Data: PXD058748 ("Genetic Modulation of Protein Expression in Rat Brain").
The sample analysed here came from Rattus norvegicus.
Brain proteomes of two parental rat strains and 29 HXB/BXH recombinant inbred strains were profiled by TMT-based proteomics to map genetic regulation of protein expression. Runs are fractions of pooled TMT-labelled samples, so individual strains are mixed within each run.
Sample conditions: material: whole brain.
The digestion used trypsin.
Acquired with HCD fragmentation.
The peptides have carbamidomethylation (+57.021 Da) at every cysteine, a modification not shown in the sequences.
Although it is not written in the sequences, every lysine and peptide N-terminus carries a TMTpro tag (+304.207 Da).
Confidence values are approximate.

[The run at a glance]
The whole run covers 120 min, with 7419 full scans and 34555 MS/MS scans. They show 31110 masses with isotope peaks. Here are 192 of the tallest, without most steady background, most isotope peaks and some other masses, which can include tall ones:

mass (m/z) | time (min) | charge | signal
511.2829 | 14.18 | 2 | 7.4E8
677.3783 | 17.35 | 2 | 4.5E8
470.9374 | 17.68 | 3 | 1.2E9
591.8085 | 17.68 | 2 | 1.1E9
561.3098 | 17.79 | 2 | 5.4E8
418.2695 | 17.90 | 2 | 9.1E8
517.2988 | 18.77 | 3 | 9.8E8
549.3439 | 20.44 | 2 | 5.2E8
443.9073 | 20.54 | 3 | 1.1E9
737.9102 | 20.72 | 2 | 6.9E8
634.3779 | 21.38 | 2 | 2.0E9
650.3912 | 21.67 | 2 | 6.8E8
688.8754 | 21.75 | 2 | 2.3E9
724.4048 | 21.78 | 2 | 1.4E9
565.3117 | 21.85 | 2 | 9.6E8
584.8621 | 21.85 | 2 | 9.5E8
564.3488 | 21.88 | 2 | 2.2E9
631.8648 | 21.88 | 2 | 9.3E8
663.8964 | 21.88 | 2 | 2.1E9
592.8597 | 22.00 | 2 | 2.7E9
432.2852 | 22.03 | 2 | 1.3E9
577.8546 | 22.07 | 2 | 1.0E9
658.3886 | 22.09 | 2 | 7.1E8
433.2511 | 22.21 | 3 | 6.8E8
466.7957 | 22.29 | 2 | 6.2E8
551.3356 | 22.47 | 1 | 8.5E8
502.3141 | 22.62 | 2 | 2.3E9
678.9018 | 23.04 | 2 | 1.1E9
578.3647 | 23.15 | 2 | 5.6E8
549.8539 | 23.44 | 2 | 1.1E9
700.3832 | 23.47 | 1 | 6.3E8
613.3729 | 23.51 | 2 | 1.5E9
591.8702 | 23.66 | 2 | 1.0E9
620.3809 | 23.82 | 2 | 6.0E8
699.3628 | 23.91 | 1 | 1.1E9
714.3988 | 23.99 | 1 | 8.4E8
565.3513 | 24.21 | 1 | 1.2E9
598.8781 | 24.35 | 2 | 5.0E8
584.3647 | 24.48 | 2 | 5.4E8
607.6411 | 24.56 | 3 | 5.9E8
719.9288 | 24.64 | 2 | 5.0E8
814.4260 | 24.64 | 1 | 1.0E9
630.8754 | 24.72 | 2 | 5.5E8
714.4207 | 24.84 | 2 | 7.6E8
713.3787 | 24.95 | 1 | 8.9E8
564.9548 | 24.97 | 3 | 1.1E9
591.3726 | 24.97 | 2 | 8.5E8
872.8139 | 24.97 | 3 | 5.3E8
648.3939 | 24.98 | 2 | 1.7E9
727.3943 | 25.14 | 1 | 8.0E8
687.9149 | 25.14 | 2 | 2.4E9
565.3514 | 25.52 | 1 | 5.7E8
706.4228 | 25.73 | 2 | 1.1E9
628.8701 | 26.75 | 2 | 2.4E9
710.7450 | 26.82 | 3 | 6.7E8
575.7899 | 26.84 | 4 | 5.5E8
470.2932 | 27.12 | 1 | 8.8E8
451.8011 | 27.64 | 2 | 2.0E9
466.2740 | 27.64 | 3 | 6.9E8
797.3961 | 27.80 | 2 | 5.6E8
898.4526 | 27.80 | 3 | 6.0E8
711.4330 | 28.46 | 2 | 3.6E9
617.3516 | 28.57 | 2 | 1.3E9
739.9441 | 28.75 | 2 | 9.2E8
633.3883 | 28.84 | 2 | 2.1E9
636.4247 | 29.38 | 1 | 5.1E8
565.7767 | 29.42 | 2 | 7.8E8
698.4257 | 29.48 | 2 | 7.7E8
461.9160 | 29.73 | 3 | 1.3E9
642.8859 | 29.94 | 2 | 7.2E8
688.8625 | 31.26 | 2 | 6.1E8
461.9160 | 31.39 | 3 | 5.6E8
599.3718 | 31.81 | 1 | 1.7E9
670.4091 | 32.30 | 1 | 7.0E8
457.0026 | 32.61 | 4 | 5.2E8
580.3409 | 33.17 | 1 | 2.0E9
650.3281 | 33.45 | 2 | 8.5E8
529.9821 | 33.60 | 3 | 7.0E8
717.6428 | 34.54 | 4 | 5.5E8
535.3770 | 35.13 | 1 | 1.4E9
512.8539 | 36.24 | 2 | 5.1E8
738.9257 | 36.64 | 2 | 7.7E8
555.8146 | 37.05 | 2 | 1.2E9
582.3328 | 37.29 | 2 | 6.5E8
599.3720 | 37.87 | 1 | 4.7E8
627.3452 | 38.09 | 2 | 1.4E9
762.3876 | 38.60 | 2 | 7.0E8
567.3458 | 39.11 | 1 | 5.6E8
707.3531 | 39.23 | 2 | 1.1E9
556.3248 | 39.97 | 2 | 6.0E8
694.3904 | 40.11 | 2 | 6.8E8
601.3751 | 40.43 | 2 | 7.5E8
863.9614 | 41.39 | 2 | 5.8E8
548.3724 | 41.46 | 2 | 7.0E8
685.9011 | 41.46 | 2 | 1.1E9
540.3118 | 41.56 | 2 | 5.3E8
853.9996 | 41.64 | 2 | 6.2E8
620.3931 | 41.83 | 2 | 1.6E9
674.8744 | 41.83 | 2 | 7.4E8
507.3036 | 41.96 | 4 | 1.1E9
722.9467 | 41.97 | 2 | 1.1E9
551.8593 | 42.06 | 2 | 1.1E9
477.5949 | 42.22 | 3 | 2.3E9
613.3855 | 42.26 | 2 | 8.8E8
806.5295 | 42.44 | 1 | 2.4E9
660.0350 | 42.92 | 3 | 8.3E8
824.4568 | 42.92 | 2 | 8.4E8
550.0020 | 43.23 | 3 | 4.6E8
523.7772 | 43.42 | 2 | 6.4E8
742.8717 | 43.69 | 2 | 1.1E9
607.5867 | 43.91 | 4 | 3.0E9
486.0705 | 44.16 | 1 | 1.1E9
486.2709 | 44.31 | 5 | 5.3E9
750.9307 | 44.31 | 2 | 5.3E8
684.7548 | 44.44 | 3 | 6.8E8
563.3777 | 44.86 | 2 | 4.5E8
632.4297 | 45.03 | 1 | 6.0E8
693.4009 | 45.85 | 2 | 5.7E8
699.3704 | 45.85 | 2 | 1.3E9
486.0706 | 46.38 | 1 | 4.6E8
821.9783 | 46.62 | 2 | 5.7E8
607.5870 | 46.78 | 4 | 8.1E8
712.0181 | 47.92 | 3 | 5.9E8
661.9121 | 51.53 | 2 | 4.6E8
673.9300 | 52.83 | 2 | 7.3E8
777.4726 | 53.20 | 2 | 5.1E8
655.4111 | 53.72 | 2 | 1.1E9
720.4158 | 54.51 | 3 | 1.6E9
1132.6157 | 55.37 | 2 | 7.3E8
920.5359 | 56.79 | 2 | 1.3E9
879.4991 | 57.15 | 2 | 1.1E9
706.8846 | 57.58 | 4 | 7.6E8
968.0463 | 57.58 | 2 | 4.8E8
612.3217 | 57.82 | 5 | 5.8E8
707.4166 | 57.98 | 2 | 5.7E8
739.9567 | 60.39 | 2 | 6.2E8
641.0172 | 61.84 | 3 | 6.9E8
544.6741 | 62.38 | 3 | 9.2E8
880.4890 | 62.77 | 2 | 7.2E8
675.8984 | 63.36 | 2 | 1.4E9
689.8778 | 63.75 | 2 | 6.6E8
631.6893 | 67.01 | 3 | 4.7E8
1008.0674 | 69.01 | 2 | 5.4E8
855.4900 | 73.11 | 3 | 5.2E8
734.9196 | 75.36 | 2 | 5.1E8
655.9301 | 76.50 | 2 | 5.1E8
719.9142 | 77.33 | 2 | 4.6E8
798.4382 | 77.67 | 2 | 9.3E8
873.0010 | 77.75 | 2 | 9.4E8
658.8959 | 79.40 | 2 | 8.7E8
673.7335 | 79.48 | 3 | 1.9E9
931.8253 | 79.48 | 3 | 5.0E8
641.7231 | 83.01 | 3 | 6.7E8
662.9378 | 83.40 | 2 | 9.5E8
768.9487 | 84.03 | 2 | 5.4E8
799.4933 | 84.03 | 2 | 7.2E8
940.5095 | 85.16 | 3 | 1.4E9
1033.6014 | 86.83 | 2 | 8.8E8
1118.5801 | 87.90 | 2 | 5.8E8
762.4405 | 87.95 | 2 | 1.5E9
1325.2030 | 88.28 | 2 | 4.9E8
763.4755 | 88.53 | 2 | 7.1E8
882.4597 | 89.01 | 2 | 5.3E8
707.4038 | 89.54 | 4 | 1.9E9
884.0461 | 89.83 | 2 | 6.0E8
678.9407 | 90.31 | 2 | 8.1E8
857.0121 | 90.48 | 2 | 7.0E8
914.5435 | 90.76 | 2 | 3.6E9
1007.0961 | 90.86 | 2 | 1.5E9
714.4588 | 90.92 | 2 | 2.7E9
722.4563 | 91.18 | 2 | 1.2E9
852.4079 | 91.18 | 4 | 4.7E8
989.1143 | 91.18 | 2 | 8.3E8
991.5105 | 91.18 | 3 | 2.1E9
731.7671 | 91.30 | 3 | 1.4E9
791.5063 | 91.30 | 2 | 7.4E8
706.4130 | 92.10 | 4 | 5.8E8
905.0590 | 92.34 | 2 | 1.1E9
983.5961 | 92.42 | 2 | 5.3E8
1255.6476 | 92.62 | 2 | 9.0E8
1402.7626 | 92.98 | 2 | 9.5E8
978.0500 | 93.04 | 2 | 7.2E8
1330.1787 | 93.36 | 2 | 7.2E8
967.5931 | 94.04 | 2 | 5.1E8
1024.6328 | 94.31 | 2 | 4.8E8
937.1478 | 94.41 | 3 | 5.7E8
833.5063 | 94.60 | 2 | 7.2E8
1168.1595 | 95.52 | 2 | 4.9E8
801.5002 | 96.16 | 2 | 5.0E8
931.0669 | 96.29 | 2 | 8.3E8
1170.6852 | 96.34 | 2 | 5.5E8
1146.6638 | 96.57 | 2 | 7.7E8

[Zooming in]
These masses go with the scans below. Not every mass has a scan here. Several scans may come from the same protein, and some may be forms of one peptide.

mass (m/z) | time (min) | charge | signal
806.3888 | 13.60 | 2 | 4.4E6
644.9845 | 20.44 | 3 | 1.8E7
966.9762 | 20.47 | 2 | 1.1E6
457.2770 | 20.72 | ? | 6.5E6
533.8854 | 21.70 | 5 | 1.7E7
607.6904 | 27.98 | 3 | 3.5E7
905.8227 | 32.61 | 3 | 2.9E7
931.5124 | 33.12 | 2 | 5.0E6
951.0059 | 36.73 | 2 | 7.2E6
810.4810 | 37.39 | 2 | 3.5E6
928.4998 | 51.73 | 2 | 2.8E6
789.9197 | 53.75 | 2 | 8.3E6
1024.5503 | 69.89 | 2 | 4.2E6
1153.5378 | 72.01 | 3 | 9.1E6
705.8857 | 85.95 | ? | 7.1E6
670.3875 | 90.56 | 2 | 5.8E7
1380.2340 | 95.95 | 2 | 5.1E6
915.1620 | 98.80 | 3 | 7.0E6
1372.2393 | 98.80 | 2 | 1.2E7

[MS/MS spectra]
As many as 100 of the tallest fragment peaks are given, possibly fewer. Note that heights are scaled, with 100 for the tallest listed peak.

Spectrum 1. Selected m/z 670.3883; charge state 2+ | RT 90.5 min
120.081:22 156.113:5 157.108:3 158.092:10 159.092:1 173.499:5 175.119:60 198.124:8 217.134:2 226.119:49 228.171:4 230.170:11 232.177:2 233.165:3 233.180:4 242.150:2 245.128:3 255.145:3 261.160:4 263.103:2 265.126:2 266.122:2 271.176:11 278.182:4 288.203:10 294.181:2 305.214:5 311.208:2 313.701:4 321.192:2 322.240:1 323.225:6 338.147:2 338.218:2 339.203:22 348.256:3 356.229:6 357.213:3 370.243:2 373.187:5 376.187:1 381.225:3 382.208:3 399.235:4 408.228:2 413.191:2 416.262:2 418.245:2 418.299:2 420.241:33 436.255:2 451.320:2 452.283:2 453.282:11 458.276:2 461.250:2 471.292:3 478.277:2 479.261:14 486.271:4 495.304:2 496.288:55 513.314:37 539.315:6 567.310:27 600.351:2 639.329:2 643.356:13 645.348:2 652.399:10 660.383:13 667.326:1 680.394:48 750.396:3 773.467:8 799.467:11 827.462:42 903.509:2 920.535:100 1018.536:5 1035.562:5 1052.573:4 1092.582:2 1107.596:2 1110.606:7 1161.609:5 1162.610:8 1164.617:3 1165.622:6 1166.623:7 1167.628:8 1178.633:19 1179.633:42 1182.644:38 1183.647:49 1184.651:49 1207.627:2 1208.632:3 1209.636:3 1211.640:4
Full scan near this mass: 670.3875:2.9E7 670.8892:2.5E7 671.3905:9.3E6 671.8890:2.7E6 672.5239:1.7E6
Interpretation: DFLFPQLR (prob. 99%)
Peak identities: {"immonium F": 120.08, "y1-H2O": 157.11, "y1-NH3": 158.09, "y1": 175.12, "internal-PQ-CO": 198.12, "internal-FP-CO": 217.13, "internal-PQ": 226.12, "internal-FL-CO": 233.17, "internal-QL": 242.15, "internal-FP": 245.13, "internal-FL": 261.16, "y2-NH3": 271.18, "y2": 288.20, "cleaved tag": 305.21, "internal-PQL": 339.20, "internal-FPQ": 373.19, "y3-NH3": 399.24, "internal-FLF": 408.23, "y3": 416.26, "b1": 420.24, "internal-LFPQ": 486.27, "y4-H2O": 495.30, "y4-NH3": 496.29, "y4": 513.31, "a2": 539.32, "b2": 567.31, "y5-NH3": 643.36, "a3": 652.40, "y5": 660.38, "b3": 680.39, "y6": 773.47, "a4": 799.47, "b4": 827.46, "y7-NH3": 903.51, "y7": 920.54, "b6": 1052.57}

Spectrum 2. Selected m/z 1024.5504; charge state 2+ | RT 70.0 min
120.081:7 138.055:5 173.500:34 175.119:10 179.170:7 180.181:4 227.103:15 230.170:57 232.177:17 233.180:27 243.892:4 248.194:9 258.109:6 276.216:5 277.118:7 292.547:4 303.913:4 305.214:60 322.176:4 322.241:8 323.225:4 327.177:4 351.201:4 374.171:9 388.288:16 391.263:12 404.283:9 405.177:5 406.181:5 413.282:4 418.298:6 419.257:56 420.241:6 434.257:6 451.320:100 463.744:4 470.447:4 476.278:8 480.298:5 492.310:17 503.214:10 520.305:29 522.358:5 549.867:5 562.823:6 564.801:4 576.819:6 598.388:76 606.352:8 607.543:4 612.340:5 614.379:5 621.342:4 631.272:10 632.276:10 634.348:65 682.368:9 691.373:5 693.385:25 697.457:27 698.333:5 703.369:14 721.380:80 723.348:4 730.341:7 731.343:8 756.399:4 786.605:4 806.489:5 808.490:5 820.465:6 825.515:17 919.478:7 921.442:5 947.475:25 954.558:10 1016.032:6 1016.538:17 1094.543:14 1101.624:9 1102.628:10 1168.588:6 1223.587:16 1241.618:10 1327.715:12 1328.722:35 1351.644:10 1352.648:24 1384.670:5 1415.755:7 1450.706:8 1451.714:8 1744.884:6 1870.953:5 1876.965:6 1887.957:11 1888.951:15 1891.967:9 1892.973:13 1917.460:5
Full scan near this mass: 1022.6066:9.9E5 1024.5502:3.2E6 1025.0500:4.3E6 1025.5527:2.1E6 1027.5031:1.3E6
Interpretation: NTNSPEFEQVFK (prob. 99%)
Peak identities: {"immonium F": 120.08, "internal-PE": 227.10, "internal-EQ": 258.11, "internal-EF": 277.12, "cleaved tag": 305.21, "internal-PEF": 374.17, "a1": 391.26, "internal-FEQ": 405.18, "b1": 419.26, "y1": 451.32, "a2": 492.31, "internal-PEFE": 503.21, "b2": 520.31, "y2": 598.39, "a3": 606.35, "internal-PEFEQ": 631.27, "b3": 634.35, "a4": 693.39, "y3": 697.46, "b4-H2O": 703.37, "b4": 721.38, "internal-PEFEQV": 730.34, "y4-NH3": 808.49, "y4": 825.52, "a6": 919.48, "b6": 947.48, "y5": 954.56, "parent-NH3^2": 1016.03, "b7": 1094.54, "y6": 1101.62, "y6+i": 1102.63, "b8": 1223.59, "y8": 1327.72, "b9": 1351.64, "b10": 1450.71, "b10+i": 1451.71}

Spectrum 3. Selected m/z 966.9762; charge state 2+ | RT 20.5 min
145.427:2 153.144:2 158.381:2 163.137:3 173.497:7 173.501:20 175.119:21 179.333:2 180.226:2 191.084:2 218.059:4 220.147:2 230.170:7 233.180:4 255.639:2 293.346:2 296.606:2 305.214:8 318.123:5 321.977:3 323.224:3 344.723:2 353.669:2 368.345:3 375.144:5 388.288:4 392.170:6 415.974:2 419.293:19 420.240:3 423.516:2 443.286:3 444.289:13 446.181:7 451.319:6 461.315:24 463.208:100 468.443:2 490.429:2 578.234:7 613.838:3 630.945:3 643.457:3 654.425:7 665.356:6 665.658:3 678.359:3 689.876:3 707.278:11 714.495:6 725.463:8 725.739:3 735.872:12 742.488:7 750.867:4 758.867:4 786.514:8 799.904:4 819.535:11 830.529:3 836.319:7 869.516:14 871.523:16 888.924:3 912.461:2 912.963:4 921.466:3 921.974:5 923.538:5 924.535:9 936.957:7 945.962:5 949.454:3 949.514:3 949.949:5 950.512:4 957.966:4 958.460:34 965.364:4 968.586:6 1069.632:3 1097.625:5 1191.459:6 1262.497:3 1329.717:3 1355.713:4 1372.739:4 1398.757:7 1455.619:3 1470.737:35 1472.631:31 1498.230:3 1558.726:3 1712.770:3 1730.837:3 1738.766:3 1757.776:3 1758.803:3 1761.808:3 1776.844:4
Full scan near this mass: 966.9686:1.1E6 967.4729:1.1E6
Interpretation: RPLAPEEEEDAGCR (prob. 99%)
Peak identities: {"y1": 175.12, "internal-GC": 218.06, "cleaved tag": 305.21, "y2-NH3": 318.12, "y3-NH3": 375.14, "y3": 392.17, "y4-NH3": 446.18, "b1": 461.32, "y4": 463.21, "y5": 578.23, "b8^2": 613.84, "a3": 643.46, "b3-NH3": 654.43, "b9^2": 678.36, "y6": 707.28, "a4": 714.50, "b4-NH3": 725.46, "b10^2": 735.87, "b4": 742.49, "b12^2": 799.90, "y7": 836.32, "parent-H2O^2": 957.97, "parent-NH3^2": 958.46, "y8": 965.36, "b6": 968.59, "a7": 1069.63, "b7": 1097.63, "y10": 1191.46, "y11": 1262.50, "b9": 1355.71, "b10": 1470.74, "y13": 1472.63}

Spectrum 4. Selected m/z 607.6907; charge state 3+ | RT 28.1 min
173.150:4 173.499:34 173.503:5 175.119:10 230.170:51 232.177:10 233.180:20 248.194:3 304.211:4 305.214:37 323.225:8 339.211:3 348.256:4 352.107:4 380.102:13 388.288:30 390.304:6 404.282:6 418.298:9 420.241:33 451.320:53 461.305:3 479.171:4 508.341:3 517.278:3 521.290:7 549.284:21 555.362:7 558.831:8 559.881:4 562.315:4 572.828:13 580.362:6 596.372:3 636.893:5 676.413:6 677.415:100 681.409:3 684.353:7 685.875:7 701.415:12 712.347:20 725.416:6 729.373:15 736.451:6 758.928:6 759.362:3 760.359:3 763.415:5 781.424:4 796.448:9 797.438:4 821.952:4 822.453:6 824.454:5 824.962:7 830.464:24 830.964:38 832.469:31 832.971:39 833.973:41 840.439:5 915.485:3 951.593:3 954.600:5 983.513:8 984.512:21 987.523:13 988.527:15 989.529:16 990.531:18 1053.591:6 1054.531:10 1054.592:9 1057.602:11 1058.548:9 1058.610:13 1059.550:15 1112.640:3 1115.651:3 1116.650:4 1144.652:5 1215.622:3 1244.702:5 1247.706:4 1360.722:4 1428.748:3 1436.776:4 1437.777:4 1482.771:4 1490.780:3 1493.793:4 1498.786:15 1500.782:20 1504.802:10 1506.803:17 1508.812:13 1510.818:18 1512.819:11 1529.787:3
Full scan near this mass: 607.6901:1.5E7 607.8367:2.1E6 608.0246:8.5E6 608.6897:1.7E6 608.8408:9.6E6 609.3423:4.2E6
Interpretation: DEYKPEK (prob. 99%)
Peak identities: {"cleaved tag": 305.21, "y3^2": 339.21, "b1": 420.24, "y1": 451.32, "a2": 521.29, "b2": 549.28, "y4^2": 555.36, "b4^2": 572.83, "y2": 580.36, "y5^2": 636.89, "y3": 677.42, "a3": 684.35, "b6^2": 685.88, "y6^2": 701.42, "b3": 712.35, "internal-EYK": 725.42, "a4": 1116.65, "b4": 1144.65}

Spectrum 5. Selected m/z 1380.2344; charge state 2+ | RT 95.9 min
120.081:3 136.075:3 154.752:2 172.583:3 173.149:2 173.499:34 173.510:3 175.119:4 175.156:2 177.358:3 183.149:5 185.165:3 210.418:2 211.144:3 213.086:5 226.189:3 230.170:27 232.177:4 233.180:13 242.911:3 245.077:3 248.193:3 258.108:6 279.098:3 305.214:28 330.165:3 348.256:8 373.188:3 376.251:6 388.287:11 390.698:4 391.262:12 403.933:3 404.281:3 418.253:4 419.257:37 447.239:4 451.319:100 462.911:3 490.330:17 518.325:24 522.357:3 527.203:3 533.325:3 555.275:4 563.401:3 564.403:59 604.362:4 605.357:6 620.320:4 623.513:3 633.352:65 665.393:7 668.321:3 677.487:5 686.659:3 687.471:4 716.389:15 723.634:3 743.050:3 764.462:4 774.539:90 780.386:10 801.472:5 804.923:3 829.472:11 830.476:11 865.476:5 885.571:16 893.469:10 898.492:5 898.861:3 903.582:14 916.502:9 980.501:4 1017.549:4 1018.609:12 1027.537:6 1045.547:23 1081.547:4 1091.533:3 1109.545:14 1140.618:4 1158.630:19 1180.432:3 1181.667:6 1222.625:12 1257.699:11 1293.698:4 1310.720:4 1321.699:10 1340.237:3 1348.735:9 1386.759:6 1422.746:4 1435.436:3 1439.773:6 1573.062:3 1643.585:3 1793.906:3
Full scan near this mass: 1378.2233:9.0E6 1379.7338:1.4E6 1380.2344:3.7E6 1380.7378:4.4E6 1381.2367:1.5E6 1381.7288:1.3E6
Interpretation: NVDM[Oxidation]LSELVQEYDEPILK (prob. 99%)
Peak identities: {"immonium Y": 136.08, "internal-PI-CO": 183.15, "internal-PI": 211.14, "internal-DE": 245.08, "internal-QE": 258.11, "internal-YD": 279.10, "cleaved tag": 305.21, "internal-LSE": 330.17, "a1": 391.26, "b1": 419.26, "y1": 451.32, "a2": 490.33, "b2": 518.33, "y2": 564.40, "a3": 605.36, "b3": 633.35, "y3": 677.49, "b4-CH4SO": 716.39, "y4": 774.54, "b4": 780.39, "b5-CH4SO": 829.47, "b5-CH4SO+i": 830.48, "a5": 865.48, "y5-H2O": 885.57, "b5": 893.47, "y5": 903.58, "b6-CH4SO": 916.50, "b6": 980.50, "y6": 1018.61, "b7-CH4SO": 1045.55, "a7": 1081.55, "b7-H2O": 1091.53, "b7": 1109.55, "b8-CH4SO": 1158.63, "y7": 1181.67, "b8": 1222.63, "b9-CH4SO": 1257.70, "y8-NH3": 1293.70, "y8": 1310.72, "b9": 1321.70}

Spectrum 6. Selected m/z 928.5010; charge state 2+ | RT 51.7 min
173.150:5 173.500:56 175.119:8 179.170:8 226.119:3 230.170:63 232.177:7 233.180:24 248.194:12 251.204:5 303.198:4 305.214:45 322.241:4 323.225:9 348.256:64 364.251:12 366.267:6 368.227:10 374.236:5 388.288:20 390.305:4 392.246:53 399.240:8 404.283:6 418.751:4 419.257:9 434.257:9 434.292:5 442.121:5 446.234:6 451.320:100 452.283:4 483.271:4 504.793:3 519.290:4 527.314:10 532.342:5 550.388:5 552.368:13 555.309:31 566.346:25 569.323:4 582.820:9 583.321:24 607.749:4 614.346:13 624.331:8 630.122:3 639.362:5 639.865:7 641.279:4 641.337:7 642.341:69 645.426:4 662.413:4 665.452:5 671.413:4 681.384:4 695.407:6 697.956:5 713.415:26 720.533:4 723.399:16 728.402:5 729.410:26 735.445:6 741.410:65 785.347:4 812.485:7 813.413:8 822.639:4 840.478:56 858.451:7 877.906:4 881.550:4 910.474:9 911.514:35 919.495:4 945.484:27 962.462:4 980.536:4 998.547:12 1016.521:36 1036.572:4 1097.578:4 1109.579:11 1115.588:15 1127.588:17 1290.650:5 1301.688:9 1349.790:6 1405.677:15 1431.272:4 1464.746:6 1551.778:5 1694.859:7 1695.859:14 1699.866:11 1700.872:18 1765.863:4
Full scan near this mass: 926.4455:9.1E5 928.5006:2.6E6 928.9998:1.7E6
Interpretation: SYSVVASEYDK (prob. 99%)
Peak identities: {"cleaved tag": 305.21, "a1": 364.25, "b1": 392.25, "y1-NH3": 434.29, "y1": 451.32, "a2": 527.31, "b2": 555.31, "y2": 566.35, "a3": 614.35, "b3-H2O": 624.33, "b3": 642.34, "a4": 713.42, "b4-H2O": 723.40, "y3": 729.41, "b4": 741.41, "a5": 812.49, "b5": 840.48, "y4": 858.45, "b6": 911.51, "parent-H2O^2": 919.50, "y5": 945.48, "b7-H2O": 980.54, "b7": 998.55, "y6": 1016.52, "y7-H2O": 1097.58, "b8-H2O": 1109.58, "y7": 1115.59, "b8": 1127.59, "b9": 1290.65, "y9": 1301.69, "b10": 1405.68, "y10": 1464.75}

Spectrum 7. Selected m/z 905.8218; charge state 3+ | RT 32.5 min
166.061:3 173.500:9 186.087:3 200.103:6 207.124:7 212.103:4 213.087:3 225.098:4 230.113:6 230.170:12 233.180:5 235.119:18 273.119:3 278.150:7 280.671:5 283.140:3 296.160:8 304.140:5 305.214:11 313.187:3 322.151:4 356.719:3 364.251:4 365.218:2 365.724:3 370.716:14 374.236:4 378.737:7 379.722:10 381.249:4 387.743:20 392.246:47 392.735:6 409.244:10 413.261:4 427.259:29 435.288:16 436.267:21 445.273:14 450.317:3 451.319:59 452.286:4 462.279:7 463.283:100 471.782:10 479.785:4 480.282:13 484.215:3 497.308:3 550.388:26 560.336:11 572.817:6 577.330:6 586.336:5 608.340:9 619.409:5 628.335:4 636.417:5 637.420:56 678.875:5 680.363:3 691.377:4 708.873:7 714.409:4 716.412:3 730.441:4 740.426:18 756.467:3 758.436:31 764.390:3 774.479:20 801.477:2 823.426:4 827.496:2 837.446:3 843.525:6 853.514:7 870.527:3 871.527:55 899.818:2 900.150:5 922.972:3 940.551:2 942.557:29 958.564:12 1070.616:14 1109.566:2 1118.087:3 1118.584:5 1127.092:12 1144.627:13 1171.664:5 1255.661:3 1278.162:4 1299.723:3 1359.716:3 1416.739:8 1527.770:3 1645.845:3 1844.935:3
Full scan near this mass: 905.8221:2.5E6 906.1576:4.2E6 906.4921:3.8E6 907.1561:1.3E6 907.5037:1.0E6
Interpretation: SAPPTLAQTQGSQGESPHSVK (prob. 99%)
Peak identities: {"internal-QG": 186.09, "internal-AQ": 200.10, "internal-PH-CO": 207.12, "internal-QT-H2O": 212.10, "internal-HS": 225.10, "internal-QT": 230.11, "internal-PH": 235.12, "internal-QGS": 273.12, "internal-PPT-H2O": 278.15, "internal-PPT": 296.16, "internal-SPH-H2O": 304.14, "cleaved tag": 305.21, "internal-LAQ": 313.19, "internal-SPH": 322.15, "a1": 364.25, "y4-H2O^2": 378.74, "y4^2": 387.74, "b1": 392.25, "internal-PPTL": 409.24, "a2": 435.29, "y5^2": 436.27, "b2-H2O": 445.27, "y1": 451.32, "b2": 463.28, "y6^2": 479.79, "internal-PPTLA": 480.28, "y2": 550.39, "b3": 560.34, "y8^2": 572.82, "internal-PPTLAQ": 608.34, "y3-H2O": 619.41, "y9-NH3^2": 628.34, "y3": 637.42, "y10^2": 680.36, "y11^2": 708.87, "a5": 730.44, "b5-H2O": 740.43, "y4-H2O": 756.47, "b5": 758.44, "y12-NH3^2": 764.39, "y4": 774.48, "y13^2": 823.43, "a6": 843.53, "b6-H2O": 853.51, "b6": 871.53, "parent-H2O^3": 899.82, "parent-NH3^3": 900.15, "y15^2": 922.97, "y6-H2O": 940.55, "b7": 942.56, "y6": 958.56, "b8": 1070.62, "y19-H2O^2": 1118.09, "y19-NH3^2": 1118.58, "y19^2": 1127.09, "y8": 1144.63, "b9": 1171.66, "y9-NH3": 1255.66, "b10": 1299.72, "y10": 1359.72, "y11": 1416.74, "y12-NH3": 1527.77, "y13": 1645.85, "b16": 1844.94}

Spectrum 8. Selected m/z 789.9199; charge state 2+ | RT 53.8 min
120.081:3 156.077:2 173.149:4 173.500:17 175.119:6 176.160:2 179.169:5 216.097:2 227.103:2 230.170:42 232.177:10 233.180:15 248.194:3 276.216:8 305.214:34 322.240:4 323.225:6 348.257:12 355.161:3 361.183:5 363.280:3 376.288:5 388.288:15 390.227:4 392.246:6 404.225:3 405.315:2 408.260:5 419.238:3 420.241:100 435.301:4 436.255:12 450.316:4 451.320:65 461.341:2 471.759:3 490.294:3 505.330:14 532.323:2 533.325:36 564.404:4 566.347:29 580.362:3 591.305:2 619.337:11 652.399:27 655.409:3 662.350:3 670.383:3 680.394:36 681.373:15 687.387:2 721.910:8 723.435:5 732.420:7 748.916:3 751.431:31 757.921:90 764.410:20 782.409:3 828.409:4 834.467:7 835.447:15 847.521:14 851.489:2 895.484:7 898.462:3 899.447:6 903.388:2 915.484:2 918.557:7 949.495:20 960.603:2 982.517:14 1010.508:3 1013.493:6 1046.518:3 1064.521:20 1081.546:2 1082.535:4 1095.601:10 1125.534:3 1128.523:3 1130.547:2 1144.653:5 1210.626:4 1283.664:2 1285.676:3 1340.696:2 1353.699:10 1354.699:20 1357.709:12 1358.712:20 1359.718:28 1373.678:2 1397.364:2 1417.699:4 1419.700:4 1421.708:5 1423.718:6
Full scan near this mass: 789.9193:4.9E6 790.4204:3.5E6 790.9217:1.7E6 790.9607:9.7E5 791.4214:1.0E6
Interpretation: DIFAM[Oxidation]DDK (prob. 99%)
Peak identities: {"immonium F": 120.08, "cleaved tag": 305.21, "a1": 392.25, "b1": 420.24, "y1": 451.32, "a2": 505.33, "b2": 533.33, "y2": 566.35, "a3": 652.40, "b3": 680.39, "y3": 681.37, "a4": 723.44, "b4": 751.43, "parent-CH4SO^2": 757.92, "y4-CH4SO": 764.41, "y4": 828.41, "b5-CH4SO": 834.47, "y5-CH4SO": 835.45, "b5": 898.46, "y5": 899.45, "b6-CH4SO": 949.50, "y6-CH4SO": 982.52, "b6": 1013.49, "y6": 1046.52, "b7-CH4SO": 1064.52, "y7-CH4SO": 1095.60, "b7": 1128.52}

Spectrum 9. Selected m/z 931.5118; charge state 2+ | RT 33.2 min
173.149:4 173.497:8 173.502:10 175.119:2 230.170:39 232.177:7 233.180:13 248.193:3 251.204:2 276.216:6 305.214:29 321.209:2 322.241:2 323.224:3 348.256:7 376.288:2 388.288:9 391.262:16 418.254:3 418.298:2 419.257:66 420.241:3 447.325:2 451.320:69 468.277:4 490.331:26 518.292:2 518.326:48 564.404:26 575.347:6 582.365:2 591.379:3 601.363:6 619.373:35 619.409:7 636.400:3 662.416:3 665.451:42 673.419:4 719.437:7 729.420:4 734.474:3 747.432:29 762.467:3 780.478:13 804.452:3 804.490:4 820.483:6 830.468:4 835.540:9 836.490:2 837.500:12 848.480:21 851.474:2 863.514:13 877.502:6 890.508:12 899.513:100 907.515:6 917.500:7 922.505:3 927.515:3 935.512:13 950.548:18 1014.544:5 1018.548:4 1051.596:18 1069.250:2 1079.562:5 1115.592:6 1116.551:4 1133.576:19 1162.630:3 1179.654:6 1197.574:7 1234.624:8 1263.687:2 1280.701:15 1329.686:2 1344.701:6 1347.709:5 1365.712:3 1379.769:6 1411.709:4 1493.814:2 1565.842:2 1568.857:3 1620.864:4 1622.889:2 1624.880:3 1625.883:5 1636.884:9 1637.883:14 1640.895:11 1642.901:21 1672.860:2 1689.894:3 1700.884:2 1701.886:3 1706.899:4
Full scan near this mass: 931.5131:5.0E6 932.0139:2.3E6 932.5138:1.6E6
Interpretation: NVTQTSM[Oxidation]DTLK (prob. 99%)
Peak identities: {"cleaved tag": 305.21, "a1": 391.26, "b1": 419.26, "y1": 451.32, "a2": 490.33, "b2": 518.33, "y2": 564.40, "a3": 591.38, "b3-H2O": 601.36, "b3": 619.37, "y3": 665.45, "a4": 719.44, "b4-H2O": 729.42, "b4": 747.43, "y4-H2O": 762.47, "y4": 780.48, "a5": 820.48, "b5-H2O": 830.47, "b5": 848.48, "y5-CH4SO": 863.51, "parent-CH4SO^2": 899.51, "a6": 907.52, "b6-H2O": 917.50, "parent-H2O^2": 922.51, "y5": 927.52, "b6": 935.51, "y6-CH4SO": 950.55, "y6": 1014.54, "b7-CH4SO": 1018.55, "y7-CH4SO": 1051.60, "y7": 1115.59, "b8-CH4SO": 1133.58, "y8-CH4SO": 1179.65, "b8": 1197.57, "b9-CH4SO": 1234.62, "y9-CH4SO": 1280.70, "y9": 1344.70, "b10-CH4SO": 1347.71, "y10-CH4SO": 1379.77, "b10": 1411.71}

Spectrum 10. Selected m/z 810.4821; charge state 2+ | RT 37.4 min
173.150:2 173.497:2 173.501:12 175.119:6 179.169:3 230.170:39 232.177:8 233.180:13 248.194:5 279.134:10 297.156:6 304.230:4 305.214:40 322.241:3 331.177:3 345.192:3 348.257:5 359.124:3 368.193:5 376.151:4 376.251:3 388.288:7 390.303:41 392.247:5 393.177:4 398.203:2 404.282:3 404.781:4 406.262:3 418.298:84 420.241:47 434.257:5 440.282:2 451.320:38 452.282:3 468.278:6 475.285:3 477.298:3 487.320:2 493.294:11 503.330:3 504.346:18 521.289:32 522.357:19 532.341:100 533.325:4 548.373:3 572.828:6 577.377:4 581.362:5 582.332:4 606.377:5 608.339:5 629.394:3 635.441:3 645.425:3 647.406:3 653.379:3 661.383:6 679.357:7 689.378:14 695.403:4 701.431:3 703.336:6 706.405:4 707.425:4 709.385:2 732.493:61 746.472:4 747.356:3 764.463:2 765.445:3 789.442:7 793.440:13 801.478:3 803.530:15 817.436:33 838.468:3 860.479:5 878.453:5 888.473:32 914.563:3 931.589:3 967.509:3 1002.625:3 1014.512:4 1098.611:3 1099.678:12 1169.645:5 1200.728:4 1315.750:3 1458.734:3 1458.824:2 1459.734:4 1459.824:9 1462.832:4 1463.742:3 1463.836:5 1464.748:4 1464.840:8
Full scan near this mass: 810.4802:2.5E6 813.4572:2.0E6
Interpretation: DTPAQAPLAK (prob. 99%)
Peak identities: {"internal-PAQ": 297.16, "cleaved tag": 305.21, "internal-PAQA": 368.19, "a1": 392.25, "internal-TPAQ": 398.20, "b1": 420.24, "y1": 451.32, "a2": 493.29, "y2-H2O": 504.35, "b2": 521.29, "y2": 522.36, "y3": 635.44, "a4": 661.38, "b4": 689.38, "y4": 732.49, "a5": 789.44, "parent-H2O^2": 801.48, "y5": 803.53, "b5": 817.44, "a6": 860.48, "b6": 888.47, "y6-NH3": 914.56, "y6": 931.59, "b7-H2O": 967.51, "y7": 1002.63, "b8": 1098.61, "y8": 1099.68, "b9": 1169.65, "y9": 1200.73}

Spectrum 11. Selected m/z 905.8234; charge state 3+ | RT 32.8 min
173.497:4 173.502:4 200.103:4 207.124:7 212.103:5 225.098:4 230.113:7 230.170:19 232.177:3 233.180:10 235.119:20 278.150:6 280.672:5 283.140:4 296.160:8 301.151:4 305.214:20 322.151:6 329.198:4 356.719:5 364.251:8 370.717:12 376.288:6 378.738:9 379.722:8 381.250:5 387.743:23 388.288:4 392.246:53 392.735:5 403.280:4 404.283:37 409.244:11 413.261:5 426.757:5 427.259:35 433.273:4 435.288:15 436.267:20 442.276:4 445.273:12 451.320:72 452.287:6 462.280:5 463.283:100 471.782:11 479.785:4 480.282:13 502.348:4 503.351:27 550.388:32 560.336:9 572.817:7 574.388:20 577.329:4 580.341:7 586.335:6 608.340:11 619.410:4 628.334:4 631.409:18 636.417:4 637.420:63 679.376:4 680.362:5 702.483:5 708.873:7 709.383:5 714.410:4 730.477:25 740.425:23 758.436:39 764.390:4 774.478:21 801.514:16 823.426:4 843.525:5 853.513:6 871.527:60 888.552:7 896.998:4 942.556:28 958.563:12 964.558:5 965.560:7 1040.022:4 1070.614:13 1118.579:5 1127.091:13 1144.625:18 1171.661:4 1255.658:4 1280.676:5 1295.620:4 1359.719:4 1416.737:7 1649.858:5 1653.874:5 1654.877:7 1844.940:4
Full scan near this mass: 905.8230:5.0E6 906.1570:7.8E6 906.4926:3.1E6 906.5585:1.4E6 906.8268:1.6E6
The same precursor as scan 7 and at about the same time. Shared peaks include scan 7's y8, y8^2, y10, y10^2, y11, y11^2, y13^2 and y19^2.
Interpretation: SAPPTLAQTQGSQGESPHSVK (prob. 99%)
Peak identities: {"internal-AQ": 200.10, "internal-PH-CO": 207.12, "internal-QT-H2O": 212.10, "internal-HS": 225.10, "internal-QT": 230.11, "internal-PH": 235.12, "internal-PPT-H2O": 278.15, "internal-AQT-H2O": 283.14, "internal-PPT": 296.16, "internal-AQT": 301.15, "cleaved tag": 305.21, "internal-SPH": 322.15, "a1": 364.25, "y4-H2O^2": 378.74, "y4^2": 387.74, "b1": 392.25, "internal-PPTL": 409.24, "y5-H2O^2": 427.26, "a2": 435.29, "y5^2": 436.27, "b2-H2O": 445.27, "y1": 451.32, "b2": 463.28, "y6^2": 479.79, "internal-PPTLA": 480.28, "y2": 550.39, "b3": 560.34, "y8^2": 572.82, "internal-PPTLAQ": 608.34, "y3-H2O": 619.41, "y9-NH3^2": 628.33, "y3": 637.42, "y10^2": 680.36, "y11^2": 708.87, "b5-H2O": 740.43, "b5": 758.44, "y12-NH3^2": 764.39, "y4": 774.48, "y13^2": 823.43, "a6": 843.53, "b6-H2O": 853.51, "b6": 871.53, "b7": 942.56, "y6": 958.56, "b18^2": 1040.02, "b8": 1070.61, "y19-NH3^2": 1118.58, "y19^2": 1127.09, "y8": 1144.63, "b9": 1171.66, "y9-NH3": 1255.66, "y10": 1359.72, "y11": 1416.74, "b16": 1844.94}

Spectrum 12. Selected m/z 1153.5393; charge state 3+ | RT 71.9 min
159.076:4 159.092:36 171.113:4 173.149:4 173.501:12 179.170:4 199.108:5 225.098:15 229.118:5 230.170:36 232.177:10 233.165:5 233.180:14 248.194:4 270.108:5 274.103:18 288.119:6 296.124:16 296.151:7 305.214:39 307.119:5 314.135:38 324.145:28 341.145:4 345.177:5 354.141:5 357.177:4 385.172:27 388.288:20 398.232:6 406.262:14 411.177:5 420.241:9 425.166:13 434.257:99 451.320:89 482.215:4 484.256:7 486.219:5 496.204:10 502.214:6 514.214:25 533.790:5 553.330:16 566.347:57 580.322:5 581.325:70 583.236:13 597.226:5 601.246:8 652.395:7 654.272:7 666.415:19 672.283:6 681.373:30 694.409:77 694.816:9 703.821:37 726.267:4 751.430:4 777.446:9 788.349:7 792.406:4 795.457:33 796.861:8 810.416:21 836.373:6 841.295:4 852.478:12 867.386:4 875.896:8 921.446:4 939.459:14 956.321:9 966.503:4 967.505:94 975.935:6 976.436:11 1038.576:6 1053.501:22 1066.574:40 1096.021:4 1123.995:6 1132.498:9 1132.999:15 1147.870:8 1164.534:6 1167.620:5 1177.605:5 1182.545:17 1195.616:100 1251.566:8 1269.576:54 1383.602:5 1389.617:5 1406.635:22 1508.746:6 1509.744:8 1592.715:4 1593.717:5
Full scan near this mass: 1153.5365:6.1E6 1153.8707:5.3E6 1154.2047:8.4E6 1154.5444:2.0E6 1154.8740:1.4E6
Interpretation: EFITGDVEPTDAESAWHSENEEDDK (prob. 99%)
Peak identities: {"internal-TG": 159.08, "immonium W": 159.09, "internal-PT-CO": 171.11, "internal-PT": 199.11, "internal-HS": 225.10, "internal-VE": 229.12, "internal-TDA-H2O": 270.11, "internal-TGD": 274.10, "internal-TDA": 288.12, "internal-PTD-H2O": 296.12, "internal-WH-CO": 296.15, "cleaved tag": 305.21, "internal-PTD": 314.14, "internal-WH": 324.15, "internal-HSE": 354.14, "internal-PTDA": 385.17, "a1": 406.26, "internal-WHS": 411.18, "b1": 434.26, "y1": 451.32, "internal-SAWH": 482.22, "internal-PTDAE": 514.21, "a2": 553.33, "y2": 566.35, "b2": 581.33, "internal-PTDAES": 601.25, "a3": 666.42, "y3": 681.37, "b3": 694.41, "y9-H2O^2": 694.82, "y9^2": 703.82, "b4-H2O": 777.45, "y10-NH3^2": 788.35, "y4-H2O": 792.41, "b4": 795.46, "y10^2": 796.86, "y4": 810.42, "b5": 852.48, "y12-NH3^2": 867.39, "y12^2": 875.90, "y5-H2O": 921.45, "y5": 939.46, "b6": 967.51, "y14^2": 975.94, "y14^2+i": 976.44, "a7": 1038.58, "y6": 1053.50, "b7": 1066.57, "y17-NH3^2": 1124.00, "y17^2": 1132.50, "y17^2+i": 1133.00, "parent-NH3^3": 1147.87, "y7-H2O": 1164.53, "a8": 1167.62, "b8-H2O": 1177.61, "y7": 1182.55, "b8": 1195.62, "y8-H2O": 1251.57, "y8": 1269.58, "b22^2": 1389.62, "y9": 1406.64, "b11": 1508.75, "b11+i": 1509.74, "y10": 1592.72, "y10+i": 1593.72}

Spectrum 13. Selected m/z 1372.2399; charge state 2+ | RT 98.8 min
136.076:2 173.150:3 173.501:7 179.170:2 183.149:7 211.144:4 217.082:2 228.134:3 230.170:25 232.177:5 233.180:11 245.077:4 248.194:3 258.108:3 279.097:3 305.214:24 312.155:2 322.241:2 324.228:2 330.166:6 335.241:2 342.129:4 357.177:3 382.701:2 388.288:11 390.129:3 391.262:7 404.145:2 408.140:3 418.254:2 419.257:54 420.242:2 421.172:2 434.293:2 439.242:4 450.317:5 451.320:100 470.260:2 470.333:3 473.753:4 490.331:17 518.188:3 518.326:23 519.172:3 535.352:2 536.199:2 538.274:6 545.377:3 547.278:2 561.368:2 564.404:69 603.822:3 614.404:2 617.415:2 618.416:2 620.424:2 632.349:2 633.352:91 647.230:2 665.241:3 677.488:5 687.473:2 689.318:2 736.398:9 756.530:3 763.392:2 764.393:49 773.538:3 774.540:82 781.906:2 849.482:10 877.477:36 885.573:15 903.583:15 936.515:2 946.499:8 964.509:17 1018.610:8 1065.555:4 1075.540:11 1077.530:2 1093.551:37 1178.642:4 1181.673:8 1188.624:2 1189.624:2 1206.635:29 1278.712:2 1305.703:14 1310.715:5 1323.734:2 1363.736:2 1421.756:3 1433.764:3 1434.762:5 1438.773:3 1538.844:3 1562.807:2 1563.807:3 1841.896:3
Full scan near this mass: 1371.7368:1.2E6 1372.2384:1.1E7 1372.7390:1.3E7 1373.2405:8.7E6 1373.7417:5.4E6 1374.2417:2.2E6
Compared with scan 5, this peptide measures about 15.99 Da lighter. Shared peaks include scan 5's y1, y2, y3, y4, y5, y6, y7 and y8. Shifted by that mass: scan 5's b4 to 764.39, b5 to 877.48, b6 to 964.51, b7 to 1093.55, b8 to 1206.64.
Interpretation: NVDMLSELVQEYDEPILK (prob. 99%)
Peak identities: {"immonium Y": 136.08, "internal-PI-CO": 183.15, "internal-PI": 211.14, "internal-SE": 217.08, "internal-VQ": 228.13, "internal-DE": 245.08, "internal-QE": 258.11, "internal-YD": 279.10, "cleaved tag": 305.21, "internal-LSE-H2O": 312.16, "internal-PIL": 324.23, "internal-LSE": 330.17, "internal-DEP": 342.13, "internal-VQE": 357.18, "internal-EYD-H2O": 390.13, "a1": 391.26, "internal-EYD": 408.14, "b1": 419.26, "internal-QEY": 421.17, "y1-NH3": 434.29, "y1": 451.32, "internal-ELVQ": 470.26, "a2": 490.33, "b2": 518.33, "internal-QEYD": 536.20, "y2": 564.40, "b3": 633.35, "y3": 677.49, "a4": 736.40, "y4-H2O": 756.53, "b4": 764.39, "y4": 774.54, "a5": 849.48, "b5": 877.48, "y5-H2O": 885.57, "y5": 903.58, "a6": 936.52, "b6-H2O": 946.50, "b6": 964.51, "y6": 1018.61, "a7": 1065.56, "b7-H2O": 1075.54, "b7": 1093.55, "a8": 1178.64, "y7": 1181.67, "b8-H2O": 1188.62, "b8-H2O+i": 1189.62, "b8": 1206.64, "b9": 1305.70, "y8": 1310.72, "parent-NH3^2": 1363.74, "y9-NH3": 1421.76, "b10": 1433.76, "y9": 1438.77, "b11": 1562.81, "b11+i": 1563.81}

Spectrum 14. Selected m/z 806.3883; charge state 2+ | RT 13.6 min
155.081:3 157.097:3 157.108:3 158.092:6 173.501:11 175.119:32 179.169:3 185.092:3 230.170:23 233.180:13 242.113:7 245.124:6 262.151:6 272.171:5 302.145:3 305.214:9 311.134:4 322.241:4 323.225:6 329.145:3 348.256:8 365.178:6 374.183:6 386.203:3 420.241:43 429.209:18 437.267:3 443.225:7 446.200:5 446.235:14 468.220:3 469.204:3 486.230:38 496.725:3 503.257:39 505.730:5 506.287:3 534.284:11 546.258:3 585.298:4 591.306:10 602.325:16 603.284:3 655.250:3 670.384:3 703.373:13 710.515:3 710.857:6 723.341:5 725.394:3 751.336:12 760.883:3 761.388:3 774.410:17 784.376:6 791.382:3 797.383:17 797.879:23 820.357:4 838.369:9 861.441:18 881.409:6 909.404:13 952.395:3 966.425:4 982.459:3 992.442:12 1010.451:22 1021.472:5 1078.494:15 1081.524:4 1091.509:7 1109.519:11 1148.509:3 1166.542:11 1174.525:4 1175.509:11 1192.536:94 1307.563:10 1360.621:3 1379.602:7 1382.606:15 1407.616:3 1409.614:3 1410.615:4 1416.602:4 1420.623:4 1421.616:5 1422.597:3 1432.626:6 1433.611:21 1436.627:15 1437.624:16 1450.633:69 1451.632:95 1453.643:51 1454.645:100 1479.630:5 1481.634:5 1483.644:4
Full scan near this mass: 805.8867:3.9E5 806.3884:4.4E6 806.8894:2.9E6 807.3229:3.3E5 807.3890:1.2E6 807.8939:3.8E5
Interpretation: DNGCSATVGPSSR (prob. 99%)
Peak identities: {"internal-GP": 155.08, "internal-VG": 157.10, "y1-H2O": 157.11, "y1-NH3": 158.09, "y1": 175.12, "internal-PS": 185.09, "internal-GPS": 242.11, "y2-NH3": 245.12, "y2": 262.15, "cleaved tag": 305.21, "internal-GPSS": 329.15, "b1": 420.24, "y4-NH3": 429.21, "y4": 446.24, "y5-NH3": 486.23, "y5": 503.26, "a2": 506.29, "b2": 534.28, "y6-NH3": 585.30, "b3": 591.31, "y6": 602.33, "y7": 703.37, "a4": 723.34, "b4": 751.34, "y8": 774.41, "parent-H2O^2": 797.38, "parent-NH3^2": 797.88, "b5-H2O": 820.36, "b5": 838.37, "y9": 861.44, "a6": 881.41, "b6": 909.40, "a7": 982.46, "b7-H2O": 992.44, "b7": 1010.45, "y10": 1021.47, "y11": 1078.49, "a8": 1081.52, "b8-H2O": 1091.51, "b8": 1109.52, "b9": 1166.54, "y12-H2O": 1174.53, "y12-NH3": 1175.51, "y12": 1192.54, "b12-NH3": 1420.62, "b12-NH3+i": 1421.62}

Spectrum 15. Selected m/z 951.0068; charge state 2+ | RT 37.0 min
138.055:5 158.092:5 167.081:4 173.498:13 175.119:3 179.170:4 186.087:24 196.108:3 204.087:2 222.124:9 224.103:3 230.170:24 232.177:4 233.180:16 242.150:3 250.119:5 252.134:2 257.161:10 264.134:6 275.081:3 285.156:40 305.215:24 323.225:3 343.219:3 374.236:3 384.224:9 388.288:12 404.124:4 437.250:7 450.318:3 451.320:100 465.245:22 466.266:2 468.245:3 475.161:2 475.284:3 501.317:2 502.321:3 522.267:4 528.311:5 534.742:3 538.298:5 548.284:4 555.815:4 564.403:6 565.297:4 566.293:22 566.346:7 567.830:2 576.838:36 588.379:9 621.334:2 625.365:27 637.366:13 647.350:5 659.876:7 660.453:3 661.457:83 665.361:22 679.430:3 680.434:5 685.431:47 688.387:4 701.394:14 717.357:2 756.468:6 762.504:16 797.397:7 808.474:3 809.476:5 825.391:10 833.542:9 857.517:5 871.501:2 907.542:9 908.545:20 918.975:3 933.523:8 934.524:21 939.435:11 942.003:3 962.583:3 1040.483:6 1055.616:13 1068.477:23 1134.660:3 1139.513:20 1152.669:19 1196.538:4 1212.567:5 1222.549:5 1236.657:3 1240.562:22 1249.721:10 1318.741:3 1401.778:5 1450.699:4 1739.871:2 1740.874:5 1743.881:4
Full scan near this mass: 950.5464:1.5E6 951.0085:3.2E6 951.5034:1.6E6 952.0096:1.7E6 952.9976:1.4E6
Interpretation: CTVCNEATPIK (prob. 99%)
Peak identities: {"internal-CN": 275.08, "cleaved tag": 305.22, "internal-CNE": 404.12, "a1": 437.25, "y1": 451.32, "b1": 465.25, "internal-CNEA": 475.16, "a2": 538.30, "b2-H2O": 548.28, "y2": 564.40, "b2": 566.29, "a3": 637.37, "b3-H2O": 647.35, "y3": 661.46, "b3": 665.36, "y4": 762.50, "a4": 797.40, "b4": 825.39, "y5": 833.54, "b5": 939.44, "parent-H2O^2": 942.00, "y6": 962.58, "a6": 1040.48, "b6": 1068.48, "b7": 1139.51, "a8": 1212.57, "b8-H2O": 1222.55, "y8": 1236.66, "b8": 1240.56, "b10": 1450.70}

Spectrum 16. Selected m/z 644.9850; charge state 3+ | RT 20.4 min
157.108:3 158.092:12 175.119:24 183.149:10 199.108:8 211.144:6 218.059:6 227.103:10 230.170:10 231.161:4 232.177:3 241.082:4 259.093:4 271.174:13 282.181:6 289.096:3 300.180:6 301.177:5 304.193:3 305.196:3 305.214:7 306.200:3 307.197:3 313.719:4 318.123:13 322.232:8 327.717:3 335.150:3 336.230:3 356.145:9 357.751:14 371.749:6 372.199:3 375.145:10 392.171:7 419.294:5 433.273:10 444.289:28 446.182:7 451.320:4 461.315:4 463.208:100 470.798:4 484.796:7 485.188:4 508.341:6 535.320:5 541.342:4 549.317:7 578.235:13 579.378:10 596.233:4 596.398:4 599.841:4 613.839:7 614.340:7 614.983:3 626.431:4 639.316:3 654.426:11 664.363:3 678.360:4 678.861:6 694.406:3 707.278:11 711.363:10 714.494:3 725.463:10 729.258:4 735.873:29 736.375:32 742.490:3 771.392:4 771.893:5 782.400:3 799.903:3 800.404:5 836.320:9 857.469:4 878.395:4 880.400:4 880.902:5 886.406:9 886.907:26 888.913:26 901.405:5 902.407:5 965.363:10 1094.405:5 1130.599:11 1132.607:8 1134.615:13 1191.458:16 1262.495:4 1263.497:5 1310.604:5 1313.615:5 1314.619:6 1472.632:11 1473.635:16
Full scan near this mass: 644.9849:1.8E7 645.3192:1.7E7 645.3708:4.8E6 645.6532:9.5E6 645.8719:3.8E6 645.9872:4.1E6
Same neutral mass as scan 3, at another charge and at about the same time. Recurring here: scan 3's y4, y5, y6, y7, y8, y10, y11 and y13.
Interpretation: RPLAPEEEEDAGCR (prob. 99%)
Peak identities: {"y1-H2O": 157.11, "y1-NH3": 158.09, "y1": 175.12, "internal-PL-CO": 183.15, "internal-PE-CO": 199.11, "internal-PL": 211.14, "internal-GC": 218.06, "internal-PE": 227.10, "b1^2": 231.16, "internal-EE-H2O": 241.08, "internal-EE": 259.09, "b2-NH3^2": 271.17, "internal-PLA": 282.18, "internal-AGC": 289.10, "cleaved tag": 305.21, "y2-NH3": 318.12, "b3-NH3^2": 327.72, "y2": 335.15, "b3^2": 336.23, "internal-PEE": 356.15, "b4^2": 371.75, "y3-NH3": 375.15, "y3": 392.17, "y4-NH3": 446.18, "b1": 461.32, "y4": 463.21, "b6^2": 484.80, "internal-PEEE": 485.19, "b2-NH3": 541.34, "b7^2": 549.32, "y5": 578.24, "y10^2": 596.23, "b8^2": 613.84, "b8^2+i": 614.34, "parent-NH3^3": 639.32, "b3-NH3": 654.43, "b9^2": 678.36, "b9^2+i": 678.86, "y6": 707.28, "a4": 714.49, "b4-NH3": 725.46, "internal-PEEEED": 729.26, "b10^2": 735.87, "b10^2+i": 736.38, "b4": 742.49, "b11^2": 771.39, "b11^2+i": 771.89, "b12^2": 799.90, "b12^2+i": 800.40, "y7": 836.32, "y8": 965.36, "y9": 1094.41, "y10": 1191.46, "y11": 1262.50, "y11+i": 1263.50, "y13": 1472.63, "y13+i": 1473.64}

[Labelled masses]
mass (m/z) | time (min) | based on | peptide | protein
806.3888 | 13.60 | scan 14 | DNGCSATVGPSSR | Btbd8
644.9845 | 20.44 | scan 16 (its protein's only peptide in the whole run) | RPLAPEEEEDAGCR | Fam131b (rests on one peptide)
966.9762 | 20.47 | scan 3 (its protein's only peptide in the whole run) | RPLAPEEEEDAGCR | Fam131b (rests on one peptide)
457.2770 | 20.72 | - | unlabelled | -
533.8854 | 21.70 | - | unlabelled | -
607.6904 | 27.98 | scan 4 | DEYKPEK | Psd3
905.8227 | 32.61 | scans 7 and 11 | SAPPTLAQTQGSQGESPHSVK | Btbd8
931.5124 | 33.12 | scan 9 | NVTQTSM[Oxidation]DTLK | Rab3gap2
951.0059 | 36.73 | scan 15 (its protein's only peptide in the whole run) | CTVCNEATPIK | Pip4p2 (rests on one peptide)
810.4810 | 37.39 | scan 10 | DTPAQAPLAK | Cc2d1b
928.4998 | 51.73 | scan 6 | SYSVVASEYDK | Mycbp2
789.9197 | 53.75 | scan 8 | DIFAM[Oxidation]DDK | Suclg2
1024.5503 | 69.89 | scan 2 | NTNSPEFEQVFK | Cc2d1b
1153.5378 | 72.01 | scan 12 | EFITGDVEPTDAESAWHSENEEDDK | Nap1l4
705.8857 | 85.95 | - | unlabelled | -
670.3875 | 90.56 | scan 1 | DFLFPQLR | Rab3gap2
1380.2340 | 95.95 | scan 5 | NVDM[Oxidation]LSELVQEYDEPILK | Nap1l4
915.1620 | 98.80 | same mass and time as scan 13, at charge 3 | NVDMLSELVQEYDEPILK | Nap1l4
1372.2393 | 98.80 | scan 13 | NVDMLSELVQEYDEPILK | Nap1l4

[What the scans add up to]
- Scans 1 and 9: 2 peptides of Rab3 GTPase-activating protein non-catalytic subunit (Rab3gap2, Q5U1Z0). These scans cover residues 19-26 and 609-619 of its 1386 residues.
- Scans 2 and 10: 2 peptides of Coiled-coil and C2 domain-containing protein 1B (Cc2d1b, Q5FVK6). These scans cover residues 487-496 and 740-751 of its 850 residues.
- Scans 5, 12 and 13: 2 peptides of Nucleosome assembly protein 1-like 4 (Nap1l4, Q5U2Z3). These scans cover residues 108-132 and 169-186 of its 386 residues.
- Scans 7, 11 and 14: 2 peptides of BTB/POZ domain-containing protein 8 (Btbd8, D4A0X3). These scans cover residues 704-716 and 837-857 of its 1749 residues.